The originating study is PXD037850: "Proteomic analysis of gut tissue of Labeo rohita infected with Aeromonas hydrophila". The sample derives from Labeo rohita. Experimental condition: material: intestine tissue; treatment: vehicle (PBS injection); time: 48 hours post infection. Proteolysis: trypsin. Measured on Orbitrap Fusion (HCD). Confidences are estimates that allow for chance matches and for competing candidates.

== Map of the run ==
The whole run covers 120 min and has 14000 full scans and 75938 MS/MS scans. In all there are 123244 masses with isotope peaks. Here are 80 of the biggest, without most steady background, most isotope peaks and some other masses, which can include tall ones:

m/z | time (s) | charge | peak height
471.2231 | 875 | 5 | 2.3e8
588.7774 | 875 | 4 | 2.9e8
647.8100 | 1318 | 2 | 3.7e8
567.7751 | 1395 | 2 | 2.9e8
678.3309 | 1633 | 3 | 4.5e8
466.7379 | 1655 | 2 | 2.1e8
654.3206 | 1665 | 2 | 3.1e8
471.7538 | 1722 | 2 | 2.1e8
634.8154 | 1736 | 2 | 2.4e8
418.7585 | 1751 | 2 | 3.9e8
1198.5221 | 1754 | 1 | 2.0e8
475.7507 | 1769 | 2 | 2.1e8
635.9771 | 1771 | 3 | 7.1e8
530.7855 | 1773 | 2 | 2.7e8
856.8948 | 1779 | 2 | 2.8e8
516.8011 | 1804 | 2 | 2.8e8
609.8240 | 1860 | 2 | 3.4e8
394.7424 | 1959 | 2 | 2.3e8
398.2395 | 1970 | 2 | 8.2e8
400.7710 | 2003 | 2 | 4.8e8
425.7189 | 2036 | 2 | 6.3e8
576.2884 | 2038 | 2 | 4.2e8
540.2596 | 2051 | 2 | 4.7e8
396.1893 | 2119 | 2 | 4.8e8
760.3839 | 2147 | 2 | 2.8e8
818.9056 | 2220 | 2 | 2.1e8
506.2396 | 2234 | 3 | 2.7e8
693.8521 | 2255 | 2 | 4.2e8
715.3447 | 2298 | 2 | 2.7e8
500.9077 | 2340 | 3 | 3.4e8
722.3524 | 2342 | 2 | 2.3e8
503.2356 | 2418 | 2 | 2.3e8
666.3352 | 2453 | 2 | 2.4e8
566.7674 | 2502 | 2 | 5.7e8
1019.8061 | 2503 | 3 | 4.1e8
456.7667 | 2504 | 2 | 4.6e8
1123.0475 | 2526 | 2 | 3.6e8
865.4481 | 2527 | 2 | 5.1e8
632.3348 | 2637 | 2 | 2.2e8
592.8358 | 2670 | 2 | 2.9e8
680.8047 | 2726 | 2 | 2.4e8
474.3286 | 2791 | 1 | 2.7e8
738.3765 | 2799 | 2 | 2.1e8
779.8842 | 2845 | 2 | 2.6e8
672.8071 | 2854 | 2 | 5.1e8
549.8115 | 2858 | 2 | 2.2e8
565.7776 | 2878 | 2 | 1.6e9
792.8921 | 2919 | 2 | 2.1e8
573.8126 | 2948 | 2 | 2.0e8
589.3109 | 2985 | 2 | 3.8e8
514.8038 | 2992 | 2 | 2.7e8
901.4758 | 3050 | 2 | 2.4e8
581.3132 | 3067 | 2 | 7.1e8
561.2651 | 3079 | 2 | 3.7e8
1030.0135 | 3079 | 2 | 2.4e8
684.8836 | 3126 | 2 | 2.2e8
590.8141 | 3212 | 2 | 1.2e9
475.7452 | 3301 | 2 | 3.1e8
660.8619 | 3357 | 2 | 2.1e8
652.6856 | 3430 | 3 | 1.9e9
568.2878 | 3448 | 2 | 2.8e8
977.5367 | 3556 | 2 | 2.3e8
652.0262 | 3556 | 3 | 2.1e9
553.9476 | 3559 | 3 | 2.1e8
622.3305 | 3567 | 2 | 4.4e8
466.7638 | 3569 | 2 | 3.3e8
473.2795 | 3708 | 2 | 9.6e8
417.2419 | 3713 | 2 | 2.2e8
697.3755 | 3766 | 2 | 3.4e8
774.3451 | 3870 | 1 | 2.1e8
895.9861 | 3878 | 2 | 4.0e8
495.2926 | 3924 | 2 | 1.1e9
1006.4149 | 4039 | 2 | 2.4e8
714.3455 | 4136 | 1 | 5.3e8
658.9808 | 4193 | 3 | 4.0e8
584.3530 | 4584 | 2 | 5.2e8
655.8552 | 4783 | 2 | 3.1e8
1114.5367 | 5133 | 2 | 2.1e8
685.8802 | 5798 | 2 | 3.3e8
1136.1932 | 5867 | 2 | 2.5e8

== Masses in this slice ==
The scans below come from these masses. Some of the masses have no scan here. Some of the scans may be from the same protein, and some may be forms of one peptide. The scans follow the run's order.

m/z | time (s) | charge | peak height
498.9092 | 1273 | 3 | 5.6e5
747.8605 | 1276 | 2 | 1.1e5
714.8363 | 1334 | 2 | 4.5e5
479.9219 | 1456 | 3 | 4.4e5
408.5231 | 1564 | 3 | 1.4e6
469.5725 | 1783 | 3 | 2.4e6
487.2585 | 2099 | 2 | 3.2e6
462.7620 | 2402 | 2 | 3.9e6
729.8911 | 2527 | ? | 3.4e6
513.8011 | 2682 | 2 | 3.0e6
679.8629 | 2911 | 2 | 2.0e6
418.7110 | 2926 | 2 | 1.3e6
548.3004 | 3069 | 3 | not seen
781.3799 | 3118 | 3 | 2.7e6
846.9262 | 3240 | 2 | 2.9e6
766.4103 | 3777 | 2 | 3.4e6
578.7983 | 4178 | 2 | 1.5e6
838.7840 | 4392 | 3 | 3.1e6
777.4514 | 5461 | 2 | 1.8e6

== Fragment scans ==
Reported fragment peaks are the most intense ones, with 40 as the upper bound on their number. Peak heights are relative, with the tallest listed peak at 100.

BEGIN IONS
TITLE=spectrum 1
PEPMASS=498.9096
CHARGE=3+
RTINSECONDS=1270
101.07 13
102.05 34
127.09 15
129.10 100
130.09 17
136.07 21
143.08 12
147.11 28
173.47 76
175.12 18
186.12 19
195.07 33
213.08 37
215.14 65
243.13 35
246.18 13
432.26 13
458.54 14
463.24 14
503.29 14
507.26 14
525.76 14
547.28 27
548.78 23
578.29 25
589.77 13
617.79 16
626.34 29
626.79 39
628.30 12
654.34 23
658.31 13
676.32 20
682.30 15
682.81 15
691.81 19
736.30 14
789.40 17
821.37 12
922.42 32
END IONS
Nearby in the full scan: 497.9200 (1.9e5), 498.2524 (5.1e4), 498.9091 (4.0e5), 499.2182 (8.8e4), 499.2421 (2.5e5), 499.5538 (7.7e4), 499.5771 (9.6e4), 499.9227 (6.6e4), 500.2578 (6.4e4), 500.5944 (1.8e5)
What each peak is: 147.11 y1, 246.18 y2, 507.26 y4, 578.29 y5, 821.37 y7, 922.42 y8, 525.76 y9 2+, 626.79 y11 2+, 243.13 b2, 129.10 y1-H2O, 130.09 y1-NH3, 617.79 y11-H2O 2+, 682.30 y12-H2O 2+, 215.14 a2, 102.05 immonium E
Sequence: LESDKTNEATC(+57.02)VK, very high
From: Filamin-C-like isoform X2 (ROHU_002527, A0A498NCY2)

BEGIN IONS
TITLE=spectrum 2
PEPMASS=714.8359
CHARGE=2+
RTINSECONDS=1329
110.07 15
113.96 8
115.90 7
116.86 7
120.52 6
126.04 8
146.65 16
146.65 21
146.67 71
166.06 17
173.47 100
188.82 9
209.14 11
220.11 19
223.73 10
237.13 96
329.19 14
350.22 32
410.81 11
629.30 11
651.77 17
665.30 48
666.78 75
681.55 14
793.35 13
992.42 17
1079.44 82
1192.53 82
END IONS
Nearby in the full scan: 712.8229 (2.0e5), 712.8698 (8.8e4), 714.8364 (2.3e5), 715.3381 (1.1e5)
What each peak is: 992.42 y9, 1079.44 y10, 1192.53 y11, 665.30 y12 2+, 237.13 b2, 350.22 b3, 209.14 a2, 110.07 immonium H
Sequence: VHISEASNANAC(+57.02)R, high
From: Filamin-C-like isoform X2 (ROHU_002527, A0A498NCY2)

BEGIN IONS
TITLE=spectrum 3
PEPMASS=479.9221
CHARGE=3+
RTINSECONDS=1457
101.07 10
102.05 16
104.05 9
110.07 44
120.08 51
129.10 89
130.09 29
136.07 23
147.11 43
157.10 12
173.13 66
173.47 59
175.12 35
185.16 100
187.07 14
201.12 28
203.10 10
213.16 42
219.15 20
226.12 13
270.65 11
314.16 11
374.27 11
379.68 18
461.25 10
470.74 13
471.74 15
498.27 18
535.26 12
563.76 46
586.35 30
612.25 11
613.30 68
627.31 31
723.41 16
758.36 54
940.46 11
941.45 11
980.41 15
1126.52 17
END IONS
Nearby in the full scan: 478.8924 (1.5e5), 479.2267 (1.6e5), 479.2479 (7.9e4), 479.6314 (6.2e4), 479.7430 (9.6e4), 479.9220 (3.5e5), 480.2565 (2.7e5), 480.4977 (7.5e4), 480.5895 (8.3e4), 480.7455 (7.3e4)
What each peak is: 147.11 y1, 374.27 y3, 586.35 y5, 723.41 y6, 940.46 y8, 470.74 y8 2+, 535.26 y9 2+, 1126.52 y10, 563.76 y10 2+, 613.30 y11 2+, 213.16 b2, 129.10 y1-H2O, 130.09 y1-NH3, 185.16 a2, 157.10 int VG, 187.07 int GE, 102.05 immonium E, 110.07 immonium H
Sequence: VLVGEGC(+57.02)HPDKVK, very high
From: Filamin-C-like isoform X2 (ROHU_002527, A0A498NCY2)

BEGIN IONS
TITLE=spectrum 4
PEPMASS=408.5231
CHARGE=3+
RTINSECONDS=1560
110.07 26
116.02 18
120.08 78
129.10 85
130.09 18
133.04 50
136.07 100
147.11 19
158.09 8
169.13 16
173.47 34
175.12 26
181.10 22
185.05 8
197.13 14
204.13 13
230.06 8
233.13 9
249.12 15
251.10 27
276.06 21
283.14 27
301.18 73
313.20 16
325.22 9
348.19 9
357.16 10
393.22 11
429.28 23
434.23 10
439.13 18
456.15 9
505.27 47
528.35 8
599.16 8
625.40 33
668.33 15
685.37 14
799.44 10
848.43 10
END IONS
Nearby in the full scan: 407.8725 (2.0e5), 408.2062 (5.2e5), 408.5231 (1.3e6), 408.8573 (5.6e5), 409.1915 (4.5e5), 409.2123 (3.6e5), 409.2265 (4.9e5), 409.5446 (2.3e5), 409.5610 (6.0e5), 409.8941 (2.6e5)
What each peak is: 147.11 y1, 204.13 y2, 301.18 y3, 429.28 y4, 528.35 y5, 625.40 y6, 313.20 y6 2+, 393.22 y7 2+, 276.06 b2, 439.13 b3, 599.16 b4, 129.10 y1-H2O, 130.09 y1-NH3, 133.04 a1, 169.13 int PV-CO, 197.13 int PV, 325.22 int PVK, 357.16 int C(+57.02)PV, 136.07 immonium Y
Sequence: C(+57.02)DYC(+57.02)PVKPGK, very high
From: Filamin-C-like isoform X2 (ROHU_002527, A0A498NCY2)

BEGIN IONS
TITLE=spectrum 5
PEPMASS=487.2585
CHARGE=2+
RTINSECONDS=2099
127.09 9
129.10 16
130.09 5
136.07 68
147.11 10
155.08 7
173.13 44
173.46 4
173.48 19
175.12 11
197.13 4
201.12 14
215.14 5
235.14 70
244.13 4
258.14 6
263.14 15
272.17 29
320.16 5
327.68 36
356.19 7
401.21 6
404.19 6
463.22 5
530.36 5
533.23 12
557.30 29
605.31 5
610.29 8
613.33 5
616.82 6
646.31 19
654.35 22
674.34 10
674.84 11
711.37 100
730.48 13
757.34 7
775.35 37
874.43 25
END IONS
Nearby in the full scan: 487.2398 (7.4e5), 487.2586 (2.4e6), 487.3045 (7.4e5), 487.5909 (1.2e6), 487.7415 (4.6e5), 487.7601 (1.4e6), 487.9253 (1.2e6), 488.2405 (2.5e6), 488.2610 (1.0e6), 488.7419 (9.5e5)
What each peak is: 175.12 y1, 272.17 y2, 401.21 y3, 557.30 y5, 654.35 y6, 327.68 y6 2+, 711.37 y7, 356.19 y7 2+, 874.43 y8, 263.14 b2, 320.16 b3, 235.14 a2, 127.09 int GP-CO, 155.08 int GP, 136.07 immonium Y
Sequence: VYGPGVEPR, very high
From: Filamin-C-like isoform X2 (ROHU_002527, A0A498NCY2)
Another precursor seems to contribute: SLELENDR, 2+, precursor 488.24. Ions: 201.12 b2, 404.19 y3, 533.23 y4, 646.31 y5, 775.35 y6

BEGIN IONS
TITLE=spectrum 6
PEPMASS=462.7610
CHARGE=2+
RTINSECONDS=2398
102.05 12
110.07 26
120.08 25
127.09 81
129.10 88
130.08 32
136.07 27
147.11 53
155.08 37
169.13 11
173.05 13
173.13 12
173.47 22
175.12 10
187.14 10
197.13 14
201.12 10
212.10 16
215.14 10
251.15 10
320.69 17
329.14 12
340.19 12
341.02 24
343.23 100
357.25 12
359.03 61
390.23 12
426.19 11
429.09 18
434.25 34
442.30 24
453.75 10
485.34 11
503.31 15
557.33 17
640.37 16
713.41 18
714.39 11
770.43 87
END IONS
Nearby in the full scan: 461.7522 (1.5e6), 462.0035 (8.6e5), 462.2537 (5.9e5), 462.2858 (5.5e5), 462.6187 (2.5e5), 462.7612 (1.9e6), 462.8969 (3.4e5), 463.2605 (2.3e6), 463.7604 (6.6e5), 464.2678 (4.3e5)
What each peak is: 147.11 y1, 343.23 y3, 442.30 y4, 557.33 y5, 713.41 y7, 770.43 y8, 434.25 y9 2+, 155.08 b2, 212.10 b3, 129.10 y1-H2O, 130.08 y1-NH3, 127.09 a2, 453.75 parent-H2O 2+, 169.13 int VP-CO, 197.13 int VP, 329.14 int GGVD, 426.19 int PGGVD
Sequence: GPGGVDVPVK, very high
From: Filamin-C-like isoform X2 (ROHU_002527, A0A498NCY2)

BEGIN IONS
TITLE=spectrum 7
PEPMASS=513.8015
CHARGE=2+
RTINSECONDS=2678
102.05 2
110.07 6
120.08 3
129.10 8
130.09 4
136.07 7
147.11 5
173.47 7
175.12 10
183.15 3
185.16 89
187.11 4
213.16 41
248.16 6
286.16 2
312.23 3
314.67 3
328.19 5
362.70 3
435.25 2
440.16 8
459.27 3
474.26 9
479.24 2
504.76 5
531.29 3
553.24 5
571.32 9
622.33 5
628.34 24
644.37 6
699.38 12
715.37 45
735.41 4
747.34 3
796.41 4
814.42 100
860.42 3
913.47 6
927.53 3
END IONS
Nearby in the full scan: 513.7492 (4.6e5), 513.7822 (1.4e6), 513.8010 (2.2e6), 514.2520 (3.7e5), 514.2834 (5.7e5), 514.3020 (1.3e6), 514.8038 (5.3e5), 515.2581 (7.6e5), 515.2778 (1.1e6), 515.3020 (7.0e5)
What each peak is: 175.12 y1, 571.32 y5, 286.16 y5 2+, 628.34 y6, 314.67 y6 2+, 715.37 y7, 927.53 y9, 213.16 b2, 312.23 b3, 185.16 a2, 187.11 int VS, 102.05 immonium E
Sequence: VIVSGPGLER, very high
From: Filamin-C-like isoform X2 (ROHU_002527, A0A498NCY2)

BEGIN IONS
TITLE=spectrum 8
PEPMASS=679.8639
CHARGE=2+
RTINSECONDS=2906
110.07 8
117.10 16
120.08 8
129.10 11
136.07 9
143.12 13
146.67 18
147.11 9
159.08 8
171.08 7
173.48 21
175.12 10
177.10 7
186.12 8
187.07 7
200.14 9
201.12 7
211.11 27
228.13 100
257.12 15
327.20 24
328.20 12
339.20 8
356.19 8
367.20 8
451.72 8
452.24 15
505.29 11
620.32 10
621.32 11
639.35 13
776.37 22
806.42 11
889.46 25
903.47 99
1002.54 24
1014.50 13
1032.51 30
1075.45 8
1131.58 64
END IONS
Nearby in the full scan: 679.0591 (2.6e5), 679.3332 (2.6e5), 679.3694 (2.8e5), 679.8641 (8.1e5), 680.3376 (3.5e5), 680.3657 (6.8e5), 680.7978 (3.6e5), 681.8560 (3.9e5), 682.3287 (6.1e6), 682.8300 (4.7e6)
What each peak is: 147.11 y1, 505.29 y5, 620.32 y6, 806.42 y8, 903.47 y9, 452.24 y9 2+, 1032.51 y10, 1131.58 y11, 228.13 b2, 327.20 b3, 129.10 y1-H2O, 1014.50 y10-H2O, 621.32 y12-H2O 2+, 211.11 b2-NH3, 200.14 a2
Sequence: VQVEPSVDTSGIK, very high
From: Filamin-C-like isoform X2 (ROHU_002527, A0A498NCY2)

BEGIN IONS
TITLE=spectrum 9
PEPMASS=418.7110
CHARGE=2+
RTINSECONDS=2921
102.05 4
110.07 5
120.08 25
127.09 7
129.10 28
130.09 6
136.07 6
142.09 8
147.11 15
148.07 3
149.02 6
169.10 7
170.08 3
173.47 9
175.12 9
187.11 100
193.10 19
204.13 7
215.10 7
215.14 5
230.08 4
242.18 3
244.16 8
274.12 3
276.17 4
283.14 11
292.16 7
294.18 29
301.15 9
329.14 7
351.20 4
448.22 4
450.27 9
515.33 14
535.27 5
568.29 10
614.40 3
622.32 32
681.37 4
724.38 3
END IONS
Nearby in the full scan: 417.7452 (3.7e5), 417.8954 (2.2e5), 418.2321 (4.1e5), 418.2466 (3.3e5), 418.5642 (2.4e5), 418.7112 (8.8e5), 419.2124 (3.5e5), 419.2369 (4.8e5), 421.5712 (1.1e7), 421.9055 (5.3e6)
What each peak is: 147.11 y1, 294.18 y2, 450.27 y4, 622.32 y6, 215.10 b2, 129.10 y1-H2O, 130.09 y1-NH3, 276.17 y2-H2O, 187.11 a2, 230.08 int GDG, 329.14 int VGDG, 120.08 immonium F
Sequence: DVGDGVFK, very high
From: Filamin-C-like isoform X2 (ROHU_002527, A0A498NCY2)

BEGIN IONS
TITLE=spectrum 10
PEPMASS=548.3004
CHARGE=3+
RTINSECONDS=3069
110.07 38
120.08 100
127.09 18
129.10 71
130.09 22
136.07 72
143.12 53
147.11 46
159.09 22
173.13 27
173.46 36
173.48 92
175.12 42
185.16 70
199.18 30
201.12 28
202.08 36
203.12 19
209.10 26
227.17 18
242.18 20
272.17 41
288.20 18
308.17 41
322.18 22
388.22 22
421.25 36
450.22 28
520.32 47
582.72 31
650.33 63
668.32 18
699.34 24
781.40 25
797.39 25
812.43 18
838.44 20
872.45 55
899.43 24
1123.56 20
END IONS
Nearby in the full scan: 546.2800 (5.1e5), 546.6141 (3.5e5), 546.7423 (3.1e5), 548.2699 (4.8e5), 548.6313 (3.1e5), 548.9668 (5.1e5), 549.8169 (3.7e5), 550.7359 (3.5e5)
What each peak is: 147.11 y1, 450.22 y4, 650.33 y6, 797.39 y7, 1123.56 y10, 421.25 b4, 520.32 b5, 129.10 y1-H2O, 130.09 y1-NH3, 159.09 y3-H2O 2+, 185.16 a2, 308.17 int AHV, 322.18 int IAH, 110.07 immonium H, 120.08 immonium F
Sequence: VIAHVPQTFTVDTSK, high
From: Filamin-C-like isoform X2 (ROHU_002527, A0A498NCY2)

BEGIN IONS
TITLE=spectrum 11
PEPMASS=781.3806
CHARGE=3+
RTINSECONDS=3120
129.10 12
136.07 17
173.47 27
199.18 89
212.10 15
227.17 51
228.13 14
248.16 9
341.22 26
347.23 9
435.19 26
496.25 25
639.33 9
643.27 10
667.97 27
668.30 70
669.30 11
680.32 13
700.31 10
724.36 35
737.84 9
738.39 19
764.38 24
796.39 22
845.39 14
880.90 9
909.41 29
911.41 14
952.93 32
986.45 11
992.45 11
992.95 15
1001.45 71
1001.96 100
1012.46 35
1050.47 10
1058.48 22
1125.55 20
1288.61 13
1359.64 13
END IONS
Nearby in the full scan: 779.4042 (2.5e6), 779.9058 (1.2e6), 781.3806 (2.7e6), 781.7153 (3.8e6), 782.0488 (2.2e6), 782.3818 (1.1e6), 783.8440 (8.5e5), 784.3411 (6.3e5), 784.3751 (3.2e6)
What each peak is: 496.25 y4, 668.30 y6, 796.39 y7, 911.41 y8, 1012.46 y9, 1125.55 y10, 1288.61 y11, 1359.64 y12, 680.32 y12 2+, 737.84 y13 2+, 845.39 y15 2+, 880.90 y16 2+, 909.41 y17 2+, 952.93 y18 2+, 1001.45 y19 2+, 667.97 y19 3+, 1058.48 y20 2+, 227.17 b2, 341.22 b3, 992.45 y19-H2O 2+, 992.95 y19-NH3 2+, 199.18 a2, 212.10 int NP, 228.13 int IN, 136.07 immonium Y, 1001.96 y19 2+ isotope
Sequence: IINPSGANTDAYITDKGDGTYR, very high
From: Filamin-C-like isoform X2 (ROHU_002527, A0A498NCY2)

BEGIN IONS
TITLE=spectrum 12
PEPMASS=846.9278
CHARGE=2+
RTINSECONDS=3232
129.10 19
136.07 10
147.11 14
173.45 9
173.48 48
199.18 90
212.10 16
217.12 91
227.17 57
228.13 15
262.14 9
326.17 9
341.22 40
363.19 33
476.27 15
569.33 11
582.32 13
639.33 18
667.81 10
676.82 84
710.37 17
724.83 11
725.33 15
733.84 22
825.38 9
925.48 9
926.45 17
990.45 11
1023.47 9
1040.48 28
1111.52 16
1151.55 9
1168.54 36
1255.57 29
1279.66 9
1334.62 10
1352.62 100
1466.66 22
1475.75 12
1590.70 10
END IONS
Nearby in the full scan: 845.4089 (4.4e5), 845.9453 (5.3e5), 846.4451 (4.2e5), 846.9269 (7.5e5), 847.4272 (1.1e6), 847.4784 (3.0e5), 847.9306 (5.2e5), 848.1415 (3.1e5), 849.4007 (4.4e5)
Compared with scan 11, this peptide measures about 649.28 Da lighter. Shared peaks include that scan's b2 and b3. Moved by the same mass: scan 11's y7 to 147.11 (y1 here), y8 to 262.14 (y2 here), y9 to 363.19 (y3 here), y10 to 476.27 (y4 here), y11 to 639.33 (y5 here).
What each peak is: 147.11 y1, 262.14 y2, 363.19 y3, 476.27 y4, 639.33 y5, 710.37 y6, 926.45 y8, 1040.48 y9, 1111.52 y10, 1168.54 y11, 1255.57 y12, 1352.62 y13, 676.82 y13 2+, 1466.66 y14, 733.84 y14 2+, 227.17 b2, 341.22 b3, 582.32 b6, 129.10 y1-H2O, 1334.62 y13-H2O, 667.81 y13-H2O 2+, 724.83 y14-H2O 2+, 199.18 a2, 212.10 int NP, 228.13 int IN, 136.07 immonium Y, 725.33 y14-H2O 2+ isotope
Sequence: IINPSGANTDAYITDK, very high
From: Filamin-C-like isoform X2 (ROHU_002527, A0A498NCY2)

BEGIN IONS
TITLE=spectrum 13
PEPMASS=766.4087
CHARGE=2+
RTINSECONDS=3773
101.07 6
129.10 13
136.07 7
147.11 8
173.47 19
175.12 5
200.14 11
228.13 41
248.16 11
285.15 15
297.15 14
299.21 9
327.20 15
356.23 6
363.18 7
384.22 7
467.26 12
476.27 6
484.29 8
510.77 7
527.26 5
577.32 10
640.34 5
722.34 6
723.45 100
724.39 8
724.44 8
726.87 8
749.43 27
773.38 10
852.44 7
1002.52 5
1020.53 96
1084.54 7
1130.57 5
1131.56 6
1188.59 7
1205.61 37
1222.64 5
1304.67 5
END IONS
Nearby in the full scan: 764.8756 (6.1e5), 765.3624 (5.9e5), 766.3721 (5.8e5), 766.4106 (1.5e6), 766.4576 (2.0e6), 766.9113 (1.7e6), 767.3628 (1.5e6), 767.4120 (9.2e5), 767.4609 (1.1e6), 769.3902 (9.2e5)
What each peak is: 147.11 y1, 248.16 y2, 363.18 y3, 476.27 y4, 577.32 y5, 724.39 y6, 852.44 y7, 1020.53 y9, 510.77 y9 2+, 1205.61 y11, 1304.67 y12, 228.13 b3, 327.20 b4, 384.22 b5, 129.10 y1-H2O, 1002.52 y9-H2O, 1130.57 y10-H2O, 1131.56 y10-NH3, 1188.59 y11-NH3, 200.14 a3, 299.21 a4, 356.23 a5, 285.15 int VGQ, 297.15 int QPA, 101.07 immonium Q
Sequence: GGIVGQPAQFTIDTK, very high
From: Filamin-C-like isoform X2 (ROHU_002527, A0A498NCY2)

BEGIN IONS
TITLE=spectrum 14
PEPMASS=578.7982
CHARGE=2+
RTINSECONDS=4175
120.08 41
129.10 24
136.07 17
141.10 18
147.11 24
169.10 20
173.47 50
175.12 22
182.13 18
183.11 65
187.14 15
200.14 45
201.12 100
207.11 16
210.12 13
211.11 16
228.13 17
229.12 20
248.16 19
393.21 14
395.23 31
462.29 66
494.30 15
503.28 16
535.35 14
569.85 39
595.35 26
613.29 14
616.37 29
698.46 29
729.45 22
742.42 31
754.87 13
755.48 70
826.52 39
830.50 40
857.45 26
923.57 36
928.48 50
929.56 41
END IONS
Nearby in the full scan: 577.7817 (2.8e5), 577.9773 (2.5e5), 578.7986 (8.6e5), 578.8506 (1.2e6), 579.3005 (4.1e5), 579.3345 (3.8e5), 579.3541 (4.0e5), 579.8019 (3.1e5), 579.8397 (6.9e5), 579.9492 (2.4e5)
What each peak is: 147.11 y1, 248.16 y2, 395.23 y3, 494.30 y4, 595.35 y5, 742.42 y6, 857.45 y7, 928.48 y8, 229.12 b2, 129.10 y1-H2O, 211.11 b2-H2O, 201.12 a2, 120.08 immonium F
Sequence: EVADFTVFTK, very high
From: Filamin-C-like isoform X2 (ROHU_002527, A0A498NCY2)
Another precursor seems to contribute: FSPAGPILSIR, 2+, precursor 579.34. Ions: 175.12 y1, 698.46 y6, 755.48 y7, 826.52 y8, 923.57 y9

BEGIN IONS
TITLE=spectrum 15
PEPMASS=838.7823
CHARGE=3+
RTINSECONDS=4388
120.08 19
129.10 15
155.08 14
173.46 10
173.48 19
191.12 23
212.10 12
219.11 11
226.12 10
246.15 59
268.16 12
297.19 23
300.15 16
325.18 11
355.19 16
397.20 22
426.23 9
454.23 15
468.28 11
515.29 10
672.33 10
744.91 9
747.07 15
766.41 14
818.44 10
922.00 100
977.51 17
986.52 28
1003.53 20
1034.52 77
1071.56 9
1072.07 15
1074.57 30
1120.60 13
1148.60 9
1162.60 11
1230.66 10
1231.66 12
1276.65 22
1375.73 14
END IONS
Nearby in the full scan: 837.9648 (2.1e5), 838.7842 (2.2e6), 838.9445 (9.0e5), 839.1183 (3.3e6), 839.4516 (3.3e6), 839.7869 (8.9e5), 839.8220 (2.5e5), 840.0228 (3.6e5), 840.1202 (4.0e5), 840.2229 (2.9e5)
What each peak is: 246.15 y2, 1034.52 y9, 1162.60 y10, 1276.65 y11, 1375.73 y12, 744.91 y13 2+, 922.00 y17 2+, 986.52 y18 2+, 1071.56 y20 2+, 747.07 y21 3+, 1148.60 y22 2+, 219.11 b2, 672.33 b7, 977.51 b19 2+, 191.12 a2, 155.08 int GP, 212.10 int GPG, 268.16 int PGL, 325.18 int GPGL, 355.19 int PTGV, 397.20 int PGLE, 468.28 int PTGVI, 120.08 immonium F
Sequence: AFGPGLEPTGVIVNKPTQFTVDAR, high
From: Filamin-C-like isoform X2 (ROHU_002527, A0A498NCY2)
Another precursor seems to contribute: LADFGVAGQLTDTQIK, 2+, precursor 838.95. Ions: 300.15 b3, 1003.53 y9, 1074.57 y10, 1230.66 y12

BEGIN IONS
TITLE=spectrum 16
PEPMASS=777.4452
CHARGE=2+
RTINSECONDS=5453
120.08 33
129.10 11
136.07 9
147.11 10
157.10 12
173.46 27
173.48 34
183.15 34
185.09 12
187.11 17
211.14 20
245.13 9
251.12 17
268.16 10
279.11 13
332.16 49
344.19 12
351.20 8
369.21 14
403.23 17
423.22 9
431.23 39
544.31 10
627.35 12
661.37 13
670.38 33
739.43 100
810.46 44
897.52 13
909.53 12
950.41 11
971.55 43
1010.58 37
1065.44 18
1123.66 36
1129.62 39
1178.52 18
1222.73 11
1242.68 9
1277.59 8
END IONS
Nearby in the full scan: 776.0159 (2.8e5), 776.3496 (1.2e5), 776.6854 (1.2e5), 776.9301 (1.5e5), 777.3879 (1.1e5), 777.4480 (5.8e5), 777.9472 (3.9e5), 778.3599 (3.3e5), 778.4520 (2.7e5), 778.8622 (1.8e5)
What each peak is: 147.11 y1, 739.43 y7, 810.46 y8, 909.53 y9, 1010.58 y10, 1123.66 y11, 1222.73 y12, 185.09 b2, 332.16 b3, 431.23 b4, 544.31 b5, 129.10 y1-H2O, 187.11 y2-NH3, 627.35 b6-H2O, 157.10 a2, 403.23 a4, 183.15 int PL-CO, 211.14 int PL, 245.13 int PF, 268.16 int VAP, 344.19 int PFV, 369.21 int TVAP, 423.22 int PPLD, 120.08 immonium F
Sequence: SPFVITVAPPLDLGK, high
From: Filamin-C-like isoform X2 (ROHU_002527, A0A498NCY2)

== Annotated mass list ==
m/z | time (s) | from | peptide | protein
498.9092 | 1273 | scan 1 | LESDKTNEATC(+57.02)VK | Filamin-C-like isoform X2 (A0A498NCY2)
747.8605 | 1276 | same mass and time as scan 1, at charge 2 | LESDKTNEATC(+57.02)VK | Filamin-C-like isoform X2 (A0A498NCY2)
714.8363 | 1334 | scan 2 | VHISEASNANAC(+57.02)R | Filamin-C-like isoform X2 (A0A498NCY2)
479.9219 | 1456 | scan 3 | VLVGEGC(+57.02)HPDKVK | Filamin-C-like isoform X2 (A0A498NCY2)
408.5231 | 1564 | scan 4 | C(+57.02)DYC(+57.02)PVKPGK | Filamin-C-like isoform X2 (A0A498NCY2)
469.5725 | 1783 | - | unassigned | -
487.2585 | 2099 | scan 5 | VYGPGVEPR | Filamin-C-like isoform X2 (A0A498NCY2)
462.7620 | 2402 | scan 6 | GPGGVDVPVK | Filamin-C-like isoform X2 (A0A498NCY2)
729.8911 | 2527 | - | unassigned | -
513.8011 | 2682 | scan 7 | VIVSGPGLER | Filamin-C-like isoform X2 (A0A498NCY2)
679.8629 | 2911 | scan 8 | VQVEPSVDTSGIK | Filamin-C-like isoform X2 (A0A498NCY2)
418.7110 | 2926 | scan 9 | DVGDGVFK | Filamin-C-like isoform X2 (A0A498NCY2)
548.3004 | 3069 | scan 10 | VIAHVPQTFTVDTSK | Filamin-C-like isoform X2 (A0A498NCY2)
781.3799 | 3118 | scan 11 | IINPSGANTDAYITDKGDGTYR | Filamin-C-like isoform X2 (A0A498NCY2)
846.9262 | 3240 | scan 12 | IINPSGANTDAYITDK | Filamin-C-like isoform X2 (A0A498NCY2)
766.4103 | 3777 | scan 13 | GGIVGQPAQFTIDTK | Filamin-C-like isoform X2 (A0A498NCY2)
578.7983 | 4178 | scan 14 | EVADFTVFTK | Filamin-C-like isoform X2 (A0A498NCY2)
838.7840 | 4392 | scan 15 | AFGPGLEPTGVIVNKPTQFTVDAR | Filamin-C-like isoform X2 (A0A498NCY2)
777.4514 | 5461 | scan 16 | SPFVITVAPPLDLGK | Filamin-C-like isoform X2 (A0A498NCY2)

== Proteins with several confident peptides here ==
- Scans 1, 2, 3, 4, 5, 6, 7, 8, 9, 10, 11, 12, 13, 14, 15 and 16: 16 peptides of Filamin-C-like isoform X2 (ROHU_002527, A0A498NCY2). These scans cover residues 473-485, 500-509, 522-531, 534-551, 679-702, 763-775, 961-975, 1022-1034, 1081-1095, 1165-1174, 1249-1270, 1299-1320 and 1464-1478 of its 2689 residues.